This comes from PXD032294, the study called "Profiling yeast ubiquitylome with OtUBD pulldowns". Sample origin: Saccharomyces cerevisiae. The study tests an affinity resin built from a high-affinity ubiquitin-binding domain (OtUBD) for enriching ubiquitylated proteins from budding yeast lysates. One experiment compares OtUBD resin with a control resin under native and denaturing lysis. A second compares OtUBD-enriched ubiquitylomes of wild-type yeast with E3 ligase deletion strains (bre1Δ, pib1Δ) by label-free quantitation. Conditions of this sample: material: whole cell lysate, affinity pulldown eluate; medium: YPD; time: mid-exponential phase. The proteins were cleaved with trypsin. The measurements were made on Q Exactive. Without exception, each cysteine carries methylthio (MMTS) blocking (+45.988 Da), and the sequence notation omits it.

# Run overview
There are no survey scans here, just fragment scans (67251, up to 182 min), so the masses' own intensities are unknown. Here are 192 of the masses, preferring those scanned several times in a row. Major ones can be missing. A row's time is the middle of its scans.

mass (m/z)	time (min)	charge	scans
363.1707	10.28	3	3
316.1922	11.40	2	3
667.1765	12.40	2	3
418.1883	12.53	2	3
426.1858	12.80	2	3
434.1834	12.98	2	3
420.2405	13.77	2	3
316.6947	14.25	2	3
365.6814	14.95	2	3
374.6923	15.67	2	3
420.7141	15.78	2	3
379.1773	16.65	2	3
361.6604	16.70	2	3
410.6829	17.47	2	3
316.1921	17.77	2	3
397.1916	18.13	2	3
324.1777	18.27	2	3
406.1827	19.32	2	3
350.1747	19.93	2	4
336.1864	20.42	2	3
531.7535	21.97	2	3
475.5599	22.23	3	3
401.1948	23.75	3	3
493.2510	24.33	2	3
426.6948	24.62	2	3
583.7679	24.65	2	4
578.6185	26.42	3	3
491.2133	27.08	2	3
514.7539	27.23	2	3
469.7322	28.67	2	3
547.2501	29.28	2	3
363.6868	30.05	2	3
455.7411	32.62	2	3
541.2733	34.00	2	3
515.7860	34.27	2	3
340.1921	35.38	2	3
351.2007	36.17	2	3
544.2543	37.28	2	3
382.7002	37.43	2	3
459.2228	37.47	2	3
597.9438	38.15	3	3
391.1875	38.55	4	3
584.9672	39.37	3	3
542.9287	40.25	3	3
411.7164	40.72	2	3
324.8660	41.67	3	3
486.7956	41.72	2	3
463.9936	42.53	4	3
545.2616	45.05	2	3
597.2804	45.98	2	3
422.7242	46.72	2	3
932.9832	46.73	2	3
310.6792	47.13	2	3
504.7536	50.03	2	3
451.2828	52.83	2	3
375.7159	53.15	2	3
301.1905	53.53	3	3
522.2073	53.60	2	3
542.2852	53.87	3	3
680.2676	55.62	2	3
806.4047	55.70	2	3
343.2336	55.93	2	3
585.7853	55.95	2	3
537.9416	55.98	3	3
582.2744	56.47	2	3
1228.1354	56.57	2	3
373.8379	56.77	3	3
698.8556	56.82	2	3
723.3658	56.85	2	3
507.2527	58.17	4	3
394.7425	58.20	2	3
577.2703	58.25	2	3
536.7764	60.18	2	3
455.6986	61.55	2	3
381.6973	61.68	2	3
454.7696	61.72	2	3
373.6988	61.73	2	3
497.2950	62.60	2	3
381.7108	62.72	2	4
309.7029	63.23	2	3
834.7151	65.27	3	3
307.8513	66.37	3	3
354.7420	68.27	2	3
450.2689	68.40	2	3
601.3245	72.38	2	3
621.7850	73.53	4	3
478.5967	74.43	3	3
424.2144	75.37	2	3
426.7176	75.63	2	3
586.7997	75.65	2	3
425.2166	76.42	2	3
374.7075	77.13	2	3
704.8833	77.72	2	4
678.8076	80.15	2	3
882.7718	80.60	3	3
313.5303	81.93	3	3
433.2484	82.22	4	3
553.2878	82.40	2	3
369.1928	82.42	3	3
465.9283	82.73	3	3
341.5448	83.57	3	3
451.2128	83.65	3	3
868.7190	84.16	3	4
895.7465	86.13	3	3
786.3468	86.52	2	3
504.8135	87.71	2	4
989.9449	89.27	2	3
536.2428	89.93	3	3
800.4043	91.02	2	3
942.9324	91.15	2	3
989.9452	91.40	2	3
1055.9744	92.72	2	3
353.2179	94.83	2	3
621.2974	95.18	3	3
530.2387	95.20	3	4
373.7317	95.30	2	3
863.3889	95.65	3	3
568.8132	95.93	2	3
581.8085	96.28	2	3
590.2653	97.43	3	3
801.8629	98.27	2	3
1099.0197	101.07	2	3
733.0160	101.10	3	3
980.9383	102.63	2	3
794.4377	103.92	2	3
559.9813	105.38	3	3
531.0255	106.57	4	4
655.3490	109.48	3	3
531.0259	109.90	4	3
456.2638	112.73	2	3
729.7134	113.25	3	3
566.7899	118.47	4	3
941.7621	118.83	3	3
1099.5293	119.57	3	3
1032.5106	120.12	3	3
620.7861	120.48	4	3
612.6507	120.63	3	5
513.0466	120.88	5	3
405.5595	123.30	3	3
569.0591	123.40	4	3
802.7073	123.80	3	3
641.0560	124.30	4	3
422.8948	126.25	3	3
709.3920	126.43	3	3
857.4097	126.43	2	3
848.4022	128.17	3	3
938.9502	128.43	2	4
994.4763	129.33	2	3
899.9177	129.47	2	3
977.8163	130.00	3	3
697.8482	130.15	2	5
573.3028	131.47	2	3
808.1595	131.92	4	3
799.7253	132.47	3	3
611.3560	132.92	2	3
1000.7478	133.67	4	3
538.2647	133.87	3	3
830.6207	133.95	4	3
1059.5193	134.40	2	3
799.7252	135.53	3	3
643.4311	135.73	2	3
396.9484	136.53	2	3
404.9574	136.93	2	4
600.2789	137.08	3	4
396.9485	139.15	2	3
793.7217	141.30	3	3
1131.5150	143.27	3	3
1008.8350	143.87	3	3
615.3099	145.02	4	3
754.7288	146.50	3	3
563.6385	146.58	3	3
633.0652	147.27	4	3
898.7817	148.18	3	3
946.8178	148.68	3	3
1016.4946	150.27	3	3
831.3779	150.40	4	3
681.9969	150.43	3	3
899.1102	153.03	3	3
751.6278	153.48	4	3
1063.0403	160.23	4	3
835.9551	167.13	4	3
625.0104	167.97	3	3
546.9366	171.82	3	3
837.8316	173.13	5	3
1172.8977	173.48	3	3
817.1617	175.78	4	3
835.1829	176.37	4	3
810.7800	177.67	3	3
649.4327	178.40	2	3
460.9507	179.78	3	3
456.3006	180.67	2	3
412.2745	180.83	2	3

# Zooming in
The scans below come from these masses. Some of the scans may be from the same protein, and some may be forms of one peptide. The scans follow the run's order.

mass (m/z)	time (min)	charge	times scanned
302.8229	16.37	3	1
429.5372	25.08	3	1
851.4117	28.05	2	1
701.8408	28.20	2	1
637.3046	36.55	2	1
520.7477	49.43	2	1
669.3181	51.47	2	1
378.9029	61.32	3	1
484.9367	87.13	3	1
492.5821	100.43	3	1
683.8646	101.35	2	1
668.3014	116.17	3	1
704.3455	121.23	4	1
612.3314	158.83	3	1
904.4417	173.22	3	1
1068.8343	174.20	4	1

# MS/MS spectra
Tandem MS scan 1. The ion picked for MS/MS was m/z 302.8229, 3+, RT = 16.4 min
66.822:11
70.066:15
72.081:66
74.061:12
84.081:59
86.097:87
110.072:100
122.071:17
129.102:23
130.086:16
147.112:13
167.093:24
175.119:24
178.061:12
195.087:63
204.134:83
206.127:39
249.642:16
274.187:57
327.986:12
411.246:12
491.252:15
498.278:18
Labelled peaks: [(72.081, "immonium V"), (110.072, "immonium H"), (167.093, "a2"), (175.119, "y1"), (195.087, "b2"), (206.127, "y3^2"), (249.642, "y4^2"), (274.187, "y2"), (411.246, "y3"), (498.278, "y4")]
Best hit: GHVDSHVR
Match probability: 0.99
Competing matches: none

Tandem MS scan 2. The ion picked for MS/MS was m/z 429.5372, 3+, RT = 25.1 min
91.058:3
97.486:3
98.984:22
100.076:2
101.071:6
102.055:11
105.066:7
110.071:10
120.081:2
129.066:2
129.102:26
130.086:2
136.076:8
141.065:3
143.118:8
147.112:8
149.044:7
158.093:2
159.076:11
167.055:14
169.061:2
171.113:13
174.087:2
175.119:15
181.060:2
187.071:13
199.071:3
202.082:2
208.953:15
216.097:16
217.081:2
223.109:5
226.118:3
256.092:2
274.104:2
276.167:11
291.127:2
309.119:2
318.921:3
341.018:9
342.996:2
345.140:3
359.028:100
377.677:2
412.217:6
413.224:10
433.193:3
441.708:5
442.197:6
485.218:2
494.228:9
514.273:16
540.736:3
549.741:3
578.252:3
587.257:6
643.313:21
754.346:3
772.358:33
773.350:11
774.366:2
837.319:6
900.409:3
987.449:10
Labelled peaks: [(101.071, "immonium Q"), (102.055, "immonium E"), (110.071, "immonium H"), (143.118, "a2"), (158.093, "y1-NH3"), (171.113, "b2"), (175.119, "y1"), (256.092, "int GES-H2O"), (274.104, "int GES"), (276.167, "y2"), (345.140, "int ESQ"), (377.677, "y6-H2O^2"), (413.224, "y3"), (441.708, "y7-H2O^2"), (442.197, "y7-NH3^2"), (485.218, "y8-H2O^2"), (494.228, "y8^2"), (514.273, "y4"), (549.741, "y9-H2O^2"), (578.252, "y10-H2O^2"), (587.257, "y10^2"), (643.313, "y5"), (754.346, "y6-H2O"), (772.358, "y6"), (900.409, "y7"), (987.449, "y8")]
Best hit: LGESQEETHTR
Match probability: 0.99
Competing matches: none

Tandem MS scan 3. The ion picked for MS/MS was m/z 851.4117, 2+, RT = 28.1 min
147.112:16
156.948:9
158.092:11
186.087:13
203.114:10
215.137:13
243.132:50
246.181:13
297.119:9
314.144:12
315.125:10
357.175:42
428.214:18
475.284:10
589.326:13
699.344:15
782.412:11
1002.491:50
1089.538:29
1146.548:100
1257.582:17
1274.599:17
Labelled peaks: [(147.112, "y1"), (158.092, "int NA-CO"), (186.087, "int NA"), (215.137, "a2"), (243.132, "b2"), (246.181, "y2"), (314.144, "int NAQ"), (357.175, "b3"), (428.214, "b4"), (475.284, "y4"), (589.326, "y5"), (1002.491, "y9"), (1089.538, "y10"), (1146.548, "y11"), (1257.582, "y12-NH3"), (1274.599, "y12")]
Best hit: IENAQGSGNNQNTQVK
Match probability: 0.99
Competing matches: none

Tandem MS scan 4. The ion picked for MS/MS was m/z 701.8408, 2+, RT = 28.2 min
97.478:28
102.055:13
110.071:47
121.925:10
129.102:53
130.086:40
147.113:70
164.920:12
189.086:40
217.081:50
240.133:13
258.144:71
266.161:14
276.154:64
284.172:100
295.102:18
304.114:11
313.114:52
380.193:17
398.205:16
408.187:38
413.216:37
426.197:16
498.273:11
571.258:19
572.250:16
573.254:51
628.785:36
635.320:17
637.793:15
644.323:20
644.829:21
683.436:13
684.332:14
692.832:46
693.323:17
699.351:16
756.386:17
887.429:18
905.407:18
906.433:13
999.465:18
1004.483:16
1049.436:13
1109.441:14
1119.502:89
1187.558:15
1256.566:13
Labelled peaks: [(102.055, "immonium E"), (110.071, "immonium H"), (129.102, "y1-H2O"), (130.086, "y1-NH3"), (147.113, "y1"), (266.161, "y2-H2O"), (284.172, "y2"), (498.273, "y4"), (628.785, "b11^2"), (635.320, "y11-H2O^2"), (644.323, "y11^2"), (644.829, "y11^2 iso1"), (692.832, "parent-H2O^2"), (693.323, "parent-NH3^2"), (905.407, "b8"), (1004.483, "b9"), (1119.502, "b10"), (1256.566, "b11")]
Best hit: DFRGEGKDVDHK
Match probability: 0.90
Competing matches: none

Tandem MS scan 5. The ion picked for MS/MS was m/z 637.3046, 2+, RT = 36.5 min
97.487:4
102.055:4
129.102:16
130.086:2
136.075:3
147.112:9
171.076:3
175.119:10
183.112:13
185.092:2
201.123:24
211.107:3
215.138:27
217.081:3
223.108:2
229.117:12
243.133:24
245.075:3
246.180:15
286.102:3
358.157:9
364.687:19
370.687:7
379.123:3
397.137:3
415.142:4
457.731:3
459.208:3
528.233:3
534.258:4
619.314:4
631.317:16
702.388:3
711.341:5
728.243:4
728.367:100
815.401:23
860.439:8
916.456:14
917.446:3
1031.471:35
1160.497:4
Labelled peaks: [(102.055, "immonium E"), (175.119, "y1"), (185.092, "int SP"), (215.138, "a2"), (217.081, "int DT"), (243.133, "b2"), (245.075, "int ED"), (358.157, "b3"), (364.687, "y7^2"), (459.208, "b4"), (528.233, "b5-H2O"), (534.258, "y5"), (631.317, "y6"), (711.341, "y7-NH3"), (728.367, "y7"), (815.401, "y8"), (916.456, "y9"), (1031.471, "y10")]
Best hit: IEDTSPPSANSR
Match probability: 0.99
Competing matches: none

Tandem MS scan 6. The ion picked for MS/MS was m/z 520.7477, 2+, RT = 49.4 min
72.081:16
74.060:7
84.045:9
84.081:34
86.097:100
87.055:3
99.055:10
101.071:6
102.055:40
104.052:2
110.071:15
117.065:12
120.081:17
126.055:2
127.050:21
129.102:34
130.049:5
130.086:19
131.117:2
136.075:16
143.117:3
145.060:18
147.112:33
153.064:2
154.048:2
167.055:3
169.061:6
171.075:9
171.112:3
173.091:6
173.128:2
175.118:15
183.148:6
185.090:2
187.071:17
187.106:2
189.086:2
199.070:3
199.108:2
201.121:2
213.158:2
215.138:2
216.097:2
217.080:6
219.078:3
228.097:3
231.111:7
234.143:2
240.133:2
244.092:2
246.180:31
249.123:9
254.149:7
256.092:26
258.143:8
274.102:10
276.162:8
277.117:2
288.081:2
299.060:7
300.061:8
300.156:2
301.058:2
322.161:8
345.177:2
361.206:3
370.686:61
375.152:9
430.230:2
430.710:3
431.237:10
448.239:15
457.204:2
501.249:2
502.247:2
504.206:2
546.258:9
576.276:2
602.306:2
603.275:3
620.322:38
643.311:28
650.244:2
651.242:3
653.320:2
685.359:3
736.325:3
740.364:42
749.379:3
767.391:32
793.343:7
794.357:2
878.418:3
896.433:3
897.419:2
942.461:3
Labelled peaks: [(72.081, "immonium V"), (74.060, "immonium T"), (84.045, "immonium E-H2O"), (84.081, "immonium K-NH3"), (102.055, "immonium E"), (117.065, "a2"), (120.081, "immonium F"), (127.050, "b2-H2O"), (129.102, "y1-H2O"), (130.086, "y1-NH3"), (145.060, "b2"), (147.112, "y1"), (246.180, "y2"), (256.092, "b3-H2O"), (274.102, "b3"), (361.206, "y3"), (375.152, "int TASD"), (430.230, "y4-H2O"), (448.239, "y4"), (502.247, "y5-NH3"), (504.206, "b5-H2O"), (602.306, "y6-H2O"), (620.322, "y6"), (749.379, "y7-H2O"), (767.391, "y7"), (878.418, "y8-H2O"), (896.433, "y8")]
Best hit: GSEFTASDVK
Match probability: 0.99
Competing matches: none

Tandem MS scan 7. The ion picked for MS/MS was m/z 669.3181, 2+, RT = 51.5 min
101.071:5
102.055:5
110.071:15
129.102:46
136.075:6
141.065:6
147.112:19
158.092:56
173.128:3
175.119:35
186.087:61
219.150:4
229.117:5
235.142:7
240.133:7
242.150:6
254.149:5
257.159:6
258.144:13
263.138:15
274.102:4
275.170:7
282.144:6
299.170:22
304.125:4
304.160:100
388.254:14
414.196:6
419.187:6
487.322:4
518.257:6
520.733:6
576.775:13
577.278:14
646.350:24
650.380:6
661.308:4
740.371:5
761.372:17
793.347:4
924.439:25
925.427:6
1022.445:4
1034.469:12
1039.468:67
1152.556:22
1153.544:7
Labelled peaks: [(102.055, "immonium E"), (136.075, "immonium Y"), (158.092, "a2"), (175.119, "y1"), (186.087, "b2"), (229.117, "int ID"), (282.144, "b3-NH3"), (299.170, "b3"), (304.160, "y2"), (414.196, "b4"), (419.187, "y3"), (518.257, "y4"), (576.775, "y9^2"), (577.278, "y9^2 iso1"), (646.350, "y5"), (761.372, "y6"), (924.439, "y7"), (1022.445, "y8-NH3"), (1034.469, "b9"), (1039.468, "y8"), (1152.556, "y9")]
Best hit: NAIDYDKVDER
Match probability: 0.99
Competing matches: none

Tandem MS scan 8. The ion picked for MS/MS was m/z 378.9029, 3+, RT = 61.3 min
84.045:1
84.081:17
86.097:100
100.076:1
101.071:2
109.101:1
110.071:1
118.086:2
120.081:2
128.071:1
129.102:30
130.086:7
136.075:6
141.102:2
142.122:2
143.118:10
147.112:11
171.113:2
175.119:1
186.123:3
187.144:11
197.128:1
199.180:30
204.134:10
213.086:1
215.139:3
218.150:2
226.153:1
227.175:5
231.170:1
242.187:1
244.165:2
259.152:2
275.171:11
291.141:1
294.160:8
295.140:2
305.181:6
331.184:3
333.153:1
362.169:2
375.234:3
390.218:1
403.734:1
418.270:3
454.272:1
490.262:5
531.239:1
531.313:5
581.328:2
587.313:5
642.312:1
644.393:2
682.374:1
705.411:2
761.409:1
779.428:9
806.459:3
Labelled peaks: [(84.081, "immonium K-NH3"), (86.097, "immonium L/I"), (129.102, "y1-H2O"), (130.086, "y1-NH3"), (136.075, "immonium Y"), (147.112, "y1"), (199.180, "a2"), (218.150, "y2"), (226.153, "int KP"), (227.175, "b2"), (242.187, "int IK"), (305.181, "y3"), (362.169, "int PTY"), (390.218, "y7^2"), (418.270, "y4"), (490.262, "int KPTY"), (581.328, "y5"), (682.374, "y6"), (779.428, "y7")]
Best hit: LIKPTYISAK with an M+1 precursor
Match probability: 0.99
Competing matches: none

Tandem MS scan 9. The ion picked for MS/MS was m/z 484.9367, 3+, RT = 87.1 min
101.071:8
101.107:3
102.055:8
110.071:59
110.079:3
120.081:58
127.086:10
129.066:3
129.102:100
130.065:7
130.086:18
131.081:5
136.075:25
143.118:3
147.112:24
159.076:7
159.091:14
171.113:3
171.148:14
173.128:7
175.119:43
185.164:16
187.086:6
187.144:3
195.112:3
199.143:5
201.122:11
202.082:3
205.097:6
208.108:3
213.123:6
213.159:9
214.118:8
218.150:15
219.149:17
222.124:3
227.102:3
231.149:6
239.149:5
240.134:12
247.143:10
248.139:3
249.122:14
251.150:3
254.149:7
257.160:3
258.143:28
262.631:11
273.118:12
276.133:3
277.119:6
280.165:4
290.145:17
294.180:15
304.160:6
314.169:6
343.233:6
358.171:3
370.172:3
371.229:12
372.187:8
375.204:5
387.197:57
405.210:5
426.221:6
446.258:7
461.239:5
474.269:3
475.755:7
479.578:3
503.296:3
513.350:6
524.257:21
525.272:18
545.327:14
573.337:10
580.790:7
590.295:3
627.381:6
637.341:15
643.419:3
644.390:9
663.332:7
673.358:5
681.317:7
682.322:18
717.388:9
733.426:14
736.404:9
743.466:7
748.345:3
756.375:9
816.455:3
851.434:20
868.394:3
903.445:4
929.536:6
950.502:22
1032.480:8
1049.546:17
Labelled peaks: -
Best hit: unidentified

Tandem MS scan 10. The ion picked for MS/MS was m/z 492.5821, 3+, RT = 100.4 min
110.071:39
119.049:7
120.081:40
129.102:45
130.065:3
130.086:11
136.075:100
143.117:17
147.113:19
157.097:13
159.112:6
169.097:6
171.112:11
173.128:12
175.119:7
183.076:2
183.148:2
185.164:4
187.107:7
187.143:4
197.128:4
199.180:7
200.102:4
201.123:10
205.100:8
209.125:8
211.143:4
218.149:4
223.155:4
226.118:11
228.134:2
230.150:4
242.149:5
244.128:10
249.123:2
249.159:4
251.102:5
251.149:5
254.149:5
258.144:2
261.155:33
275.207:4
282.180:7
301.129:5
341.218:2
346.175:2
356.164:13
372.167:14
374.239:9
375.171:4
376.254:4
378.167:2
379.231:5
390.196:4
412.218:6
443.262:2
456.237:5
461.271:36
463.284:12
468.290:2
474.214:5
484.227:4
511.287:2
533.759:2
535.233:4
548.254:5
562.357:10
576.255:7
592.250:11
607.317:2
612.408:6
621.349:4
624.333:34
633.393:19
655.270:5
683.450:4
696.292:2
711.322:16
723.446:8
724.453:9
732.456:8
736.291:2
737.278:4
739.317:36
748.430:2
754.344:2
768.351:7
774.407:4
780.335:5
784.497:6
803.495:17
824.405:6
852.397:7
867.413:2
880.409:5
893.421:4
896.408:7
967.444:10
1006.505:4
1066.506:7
Labelled peaks: [(110.071, "immonium H"), (120.081, "immonium F"), (129.102, "y1-H2O"), (130.086, "y1-NH3"), (136.075, "immonium Y"), (147.113, "y1"), (173.128, "int SI-CO"), (201.123, "int SI"), (228.134, "int IN"), (244.128, "y2-NH3"), (251.102, "int YS"), (261.155, "y2"), (301.129, "int HY"), (372.167, "b3"), (374.239, "y3"), (443.262, "y4-H2O"), (461.271, "y4"), (535.233, "b4"), (592.250, "b5"), (624.333, "y5"), (711.322, "a6"), (739.317, "b6"), (824.405, "a7"), (852.397, "b7")]
Best hit: YAHYGFIYSINK
Match probability: 0.99
Competing matches: none
Probable co-eluting peptide: TMFREDLIHIAK [z=3] - y2 218.149, y4 468.290, b6 780.335, b7 893.421, b8 1006.505

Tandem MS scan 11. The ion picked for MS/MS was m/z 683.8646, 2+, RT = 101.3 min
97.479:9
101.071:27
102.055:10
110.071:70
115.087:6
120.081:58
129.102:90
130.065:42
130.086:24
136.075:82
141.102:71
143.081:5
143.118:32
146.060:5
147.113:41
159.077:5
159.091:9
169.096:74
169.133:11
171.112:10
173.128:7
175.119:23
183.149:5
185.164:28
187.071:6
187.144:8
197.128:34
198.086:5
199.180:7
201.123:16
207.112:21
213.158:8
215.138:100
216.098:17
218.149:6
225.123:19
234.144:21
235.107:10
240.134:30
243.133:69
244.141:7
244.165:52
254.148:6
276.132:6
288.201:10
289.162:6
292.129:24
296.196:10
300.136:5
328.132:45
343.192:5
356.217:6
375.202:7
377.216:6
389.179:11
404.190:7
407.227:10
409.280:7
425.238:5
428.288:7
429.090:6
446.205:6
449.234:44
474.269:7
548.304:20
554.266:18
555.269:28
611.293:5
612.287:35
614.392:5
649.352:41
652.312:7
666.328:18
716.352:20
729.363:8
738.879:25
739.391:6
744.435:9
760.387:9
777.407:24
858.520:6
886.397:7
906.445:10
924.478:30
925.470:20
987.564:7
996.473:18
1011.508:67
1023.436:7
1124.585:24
Labelled peaks: [(101.071, "immonium Q"), (102.055, "a1"), (120.081, "immonium F"), (129.102, "y1-H2O"), (130.086, "y1-NH3"), (147.113, "y1"), (215.138, "a2"), (225.123, "b2-H2O"), (234.144, "y2"), (243.133, "b2"), (356.217, "b3"), (425.238, "b4-H2O"), (449.234, "y4"), (548.304, "y5"), (649.352, "y6"), (760.387, "y7-NH3"), (777.407, "y7"), (924.478, "y8"), (1011.508, "y9"), (1124.585, "y10")]
Best hit: ELISFQTVSQSK
Match probability: 0.99
Competing matches: none

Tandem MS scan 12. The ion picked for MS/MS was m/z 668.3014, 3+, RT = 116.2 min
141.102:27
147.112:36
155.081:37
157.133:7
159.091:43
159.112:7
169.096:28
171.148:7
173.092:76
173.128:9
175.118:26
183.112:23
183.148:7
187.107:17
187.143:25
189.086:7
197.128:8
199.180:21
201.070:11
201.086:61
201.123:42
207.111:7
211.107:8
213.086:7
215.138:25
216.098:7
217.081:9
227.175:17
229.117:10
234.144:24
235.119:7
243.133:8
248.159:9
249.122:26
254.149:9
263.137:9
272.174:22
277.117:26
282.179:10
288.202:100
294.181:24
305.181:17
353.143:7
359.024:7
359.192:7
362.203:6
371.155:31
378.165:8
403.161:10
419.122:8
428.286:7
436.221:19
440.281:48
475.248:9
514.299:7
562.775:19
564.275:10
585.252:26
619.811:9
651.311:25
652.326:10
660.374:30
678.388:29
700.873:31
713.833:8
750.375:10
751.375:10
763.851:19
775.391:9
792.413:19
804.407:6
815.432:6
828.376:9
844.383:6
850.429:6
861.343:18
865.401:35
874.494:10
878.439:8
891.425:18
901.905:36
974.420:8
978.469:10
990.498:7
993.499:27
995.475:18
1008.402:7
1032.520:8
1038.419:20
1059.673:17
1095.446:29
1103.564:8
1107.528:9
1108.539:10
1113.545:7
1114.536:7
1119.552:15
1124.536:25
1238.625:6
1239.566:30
Labelled peaks: [(147.112, "y1"), (159.091, "immonium W"), (173.092, "a2"), (201.086, "b2"), (234.144, "y2"), (305.181, "y3"), (378.165, "int FET"), (403.161, "int TWD"), (436.221, "y4"), (562.775, "y10^2"), (564.275, "y5"), (651.311, "y6"), (750.375, "y7"), (763.851, "y13^2"), (828.376, "y14^2"), (861.343, "b7-H2O"), (865.401, "y8"), (901.905, "y15^2"), (993.499, "y9"), (1124.536, "y10"), (1239.566, "y11")]
Best hit: AEFETWDMKDVSQMASK
Match probability: 0.99
Competing matches: none

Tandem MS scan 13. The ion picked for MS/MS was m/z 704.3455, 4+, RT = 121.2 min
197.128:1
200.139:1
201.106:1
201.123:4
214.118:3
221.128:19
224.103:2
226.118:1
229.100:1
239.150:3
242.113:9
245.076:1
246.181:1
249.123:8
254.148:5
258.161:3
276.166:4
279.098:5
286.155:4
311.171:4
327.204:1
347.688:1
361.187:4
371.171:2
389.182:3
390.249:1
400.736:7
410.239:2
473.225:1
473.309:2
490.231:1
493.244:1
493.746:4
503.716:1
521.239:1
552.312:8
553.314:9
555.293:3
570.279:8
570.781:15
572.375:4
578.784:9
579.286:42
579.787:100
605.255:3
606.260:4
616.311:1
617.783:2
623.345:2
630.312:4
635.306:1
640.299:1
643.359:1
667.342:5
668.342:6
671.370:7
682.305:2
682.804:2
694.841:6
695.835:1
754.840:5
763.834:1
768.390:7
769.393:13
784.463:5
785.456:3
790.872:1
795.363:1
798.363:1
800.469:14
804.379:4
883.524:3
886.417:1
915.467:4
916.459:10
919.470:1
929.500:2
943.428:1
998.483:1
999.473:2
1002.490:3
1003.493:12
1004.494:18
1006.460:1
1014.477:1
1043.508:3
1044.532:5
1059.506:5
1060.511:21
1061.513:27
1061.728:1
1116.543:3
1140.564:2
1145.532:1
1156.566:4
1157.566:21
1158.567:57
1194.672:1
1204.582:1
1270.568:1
Labelled peaks: [(246.181, "y2"), (258.161, "a2"), (286.155, "b2"), (400.736, "y7^2"), (473.309, "y4"), (572.375, "y5"), (616.311, "b5"), (640.299, "b12^2"), (754.840, "b15^2"), (795.363, "b16-H2O^2"), (800.469, "y7"), (804.379, "b16^2"), (929.500, "y8"), (943.428, "b18^2"), (1044.532, "y9")]
Best hit: VWSDKPDGHSGLN(+0.98)GGVYDEPMVNLVK
Match probability: 0.80
Competing matches: VWSDKPDGHSGLNGGVYDEPMVNLVK with an M+1 precursor [0.10]
Deamidation and a 13C precursor both add about 1 Da.

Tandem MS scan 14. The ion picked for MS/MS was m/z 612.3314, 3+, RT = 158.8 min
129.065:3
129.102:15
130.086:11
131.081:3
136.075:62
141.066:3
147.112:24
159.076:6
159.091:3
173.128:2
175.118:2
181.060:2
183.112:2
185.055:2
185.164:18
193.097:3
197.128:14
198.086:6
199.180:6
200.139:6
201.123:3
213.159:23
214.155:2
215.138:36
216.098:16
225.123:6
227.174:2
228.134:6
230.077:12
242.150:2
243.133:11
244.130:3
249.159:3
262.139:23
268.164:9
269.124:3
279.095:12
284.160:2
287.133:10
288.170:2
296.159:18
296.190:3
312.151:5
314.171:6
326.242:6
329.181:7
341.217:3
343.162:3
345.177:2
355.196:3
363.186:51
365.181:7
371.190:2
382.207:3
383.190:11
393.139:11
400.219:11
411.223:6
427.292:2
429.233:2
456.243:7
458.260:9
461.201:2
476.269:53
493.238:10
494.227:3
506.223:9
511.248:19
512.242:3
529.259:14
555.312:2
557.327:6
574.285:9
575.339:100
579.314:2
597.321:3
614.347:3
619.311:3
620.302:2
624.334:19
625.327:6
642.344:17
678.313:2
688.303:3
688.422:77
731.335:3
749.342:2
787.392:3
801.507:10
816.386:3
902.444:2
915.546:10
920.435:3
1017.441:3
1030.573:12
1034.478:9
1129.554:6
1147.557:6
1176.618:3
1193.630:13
Labelled peaks: [(129.102, "y1-H2O"), (130.086, "y1-NH3"), (131.081, "int AS-CO"), (136.075, "immonium Y"), (141.066, "int AS-H2O"), (147.112, "y1"), (159.076, "int AS"), (185.164, "int IV-CO"), (198.086, "int SQ-H2O"), (199.180, "int LI-CO"), (200.139, "int NL-CO"), (213.159, "int IV"), (214.155, "int QI-CO"), (215.138, "a2"), (216.098, "int SQ"), (225.123, "b2-H2O"), (227.174, "int LI"), (228.134, "int NL"), (230.077, "int DN"), (242.150, "int QI"), (243.133, "b2"), (244.130, "y2-H2O"), (262.139, "y2"), (269.124, "int ASQ-H2O"), (279.095, "int YD"), (287.133, "int ASQ"), (288.170, "y5^2"), (296.159, "b3-H2O"), (314.171, "b3"), (326.242, "int LIV"), (329.181, "int SQI"), (341.217, "int NLI"), (343.162, "int DNL"), (345.177, "y3-H2O"), (363.186, "y3"), (383.190, "b4-H2O"), (393.139, "int YDN"), (400.219, "int LASQ"), (427.292, "int IVLT"), (429.233, "int VLTD"), (456.243, "int DNLI"), (458.260, "y4-H2O"), (476.269, "y4"), (506.223, "int IYDN"), (511.248, "b5-H2O"), (529.259, "b5"), (557.327, "y5-H2O"), (575.339, "y5"), (597.321, "y10^2"), (614.347, "a6"), (624.334, "b6-H2O"), (642.344, "b6"), (688.422, "y6"), (787.392, "b7-H2O"), (801.507, "y7"), (915.546, "y8"), (920.435, "b8"), (1017.441, "b9-NH3"), (1030.573, "y9"), (1034.478, "b9"), (1129.554, "b10-H2O"), (1147.557, "b10"), (1176.618, "y10-NH3"), (1193.630, "y10")]
Best hit: ELASQIYDNLIVLTDK
Match probability: 0.99
Competing matches: none

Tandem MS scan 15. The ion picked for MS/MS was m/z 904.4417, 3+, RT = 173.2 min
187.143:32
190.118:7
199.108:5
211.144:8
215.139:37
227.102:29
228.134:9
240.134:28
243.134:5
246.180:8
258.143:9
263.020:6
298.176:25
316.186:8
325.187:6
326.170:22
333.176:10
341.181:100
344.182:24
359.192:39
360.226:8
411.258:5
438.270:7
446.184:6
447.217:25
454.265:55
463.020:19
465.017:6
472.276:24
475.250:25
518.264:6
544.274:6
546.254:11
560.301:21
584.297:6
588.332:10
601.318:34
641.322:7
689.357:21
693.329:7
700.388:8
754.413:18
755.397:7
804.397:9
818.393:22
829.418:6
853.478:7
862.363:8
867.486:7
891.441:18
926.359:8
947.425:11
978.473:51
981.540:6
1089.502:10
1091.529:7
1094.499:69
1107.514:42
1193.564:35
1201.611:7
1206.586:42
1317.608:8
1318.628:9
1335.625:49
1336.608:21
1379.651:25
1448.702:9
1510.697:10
Labelled peaks: [(258.143, "y2-H2O"), (326.170, "int PEV"), (333.176, "y3"), (438.270, "int PIVQ"), (446.184, "int QMW"), (447.217, "y4"), (544.274, "int PEVFA"), (546.254, "b5"), (560.301, "y5"), (689.357, "y6"), (693.329, "b6"), (818.393, "y7"), (947.425, "y8"), (1094.499, "y9"), (1193.564, "y10"), (1201.611, "b11"), (1318.628, "y22-H2O^2"), (1379.651, "y11"), (1510.697, "y12")]
Best hit: GYPEVFAPIVQMWVFEEEINGEK
Match probability: 0.99
Competing matches: none

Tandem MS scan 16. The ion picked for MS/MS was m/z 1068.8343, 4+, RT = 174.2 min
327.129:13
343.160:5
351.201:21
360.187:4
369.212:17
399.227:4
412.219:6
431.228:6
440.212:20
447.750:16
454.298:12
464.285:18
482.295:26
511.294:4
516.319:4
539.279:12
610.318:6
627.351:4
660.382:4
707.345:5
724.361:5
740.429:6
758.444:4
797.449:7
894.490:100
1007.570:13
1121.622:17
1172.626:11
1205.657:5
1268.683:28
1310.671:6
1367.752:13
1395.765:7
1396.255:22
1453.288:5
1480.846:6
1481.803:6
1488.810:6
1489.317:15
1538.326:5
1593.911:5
Labelled peaks: [(327.129, "int PDN"), (343.160, "int DNL"), (369.212, "int PGIT"), (399.227, "y6^2"), (431.228, "b4"), (440.212, "int LPDN"), (447.750, "y7^2"), (482.295, "int PGITL"), (539.279, "int PDNLV"), (610.318, "int PDNLVA"), (627.351, "b6-H2O"), (660.382, "y5"), (740.429, "b7-H2O"), (758.444, "b7"), (797.449, "y6"), (894.490, "y7"), (1007.570, "y8"), (1121.622, "y9"), (1268.683, "y10"), (1367.752, "b13"), (1395.765, "y24^2"), (1396.255, "b26^2"), (1480.846, "y12"), (1481.803, "b14"), (1593.911, "y13")]
Best hit: YLPGITLPDNLVANPDLIDSVKDVDIIVFNIPHQFLPR with an M+1 precursor
Match probability: 0.65
Competing matches: YLPGITLPDNLVAN(+0.98)PDLIDSVKDVDIIVFNIPHQFLPR [0.25]
Deamidation and a 13C precursor both add about 1 Da.

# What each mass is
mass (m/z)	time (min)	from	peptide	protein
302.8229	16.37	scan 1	GHVDSHVR	GPD1
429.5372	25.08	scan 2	LGESQEETHTR	DUG2
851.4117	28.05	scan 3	IENAQGSGNNQNTQVK	TRL1
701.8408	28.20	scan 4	DFRGEGKDVDHK	GPD1
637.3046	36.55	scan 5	IEDTSPPSANSR	IES4
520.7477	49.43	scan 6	GSEFTASDVK	IES4
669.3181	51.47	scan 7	NAIDYDKVDER	TRL1
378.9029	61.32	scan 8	LIKPTYISAK with an M+1 precursor	TRL1
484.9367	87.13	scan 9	no label	-
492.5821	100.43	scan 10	YAHYGFIYSINK	DUG2
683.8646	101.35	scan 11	ELISFQTVSQSK	DUG2
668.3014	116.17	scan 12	AEFETWDMKDVSQMASK	TRL1
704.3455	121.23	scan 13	VWSDKPDGHSGLN(+0.98)GGVYDEPMVNLVK (uncertain)	DUG2
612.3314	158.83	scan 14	ELASQIYDNLIVLTDK	DBP3
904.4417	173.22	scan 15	GYPEVFAPIVQMWVFEEEINGEK	GPD1
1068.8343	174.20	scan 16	YLPGITLPDNLVANPDLIDSVKDVDIIVFNIPHQFLPR with an M+1 precursor (uncertain)	GPD1

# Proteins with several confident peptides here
- Scans 1, 4, 15 and 16: 4 peptides of Glycerol-3-phosphate dehydrogenase [NAD(+)] 1 (GPD1, Q00055). These scans cover residues 59-81, 95-132, 139-146 and 205-216 of its 391 residues.
- Scans 2, 10, 11 and 13: 4 peptides of Probable di- and tripeptidase DUG2 (DUG2, P38149). These scans cover residues 60-70, 220-231, 443-454 and 640-665 of its 878 residues.
- Scans 3, 7, 8 and 12: 4 peptides of tRNA ligase (TRL1, P09880). These scans cover residues 214-230, 379-389, 625-634 and 710-725 of its 827 residues.
- Scans 5 and 6: 2 peptides of Ino eighty subunit 4 (IES4, Q08561). These scans cover residues 21-32 and 75-84 of its 116 residues.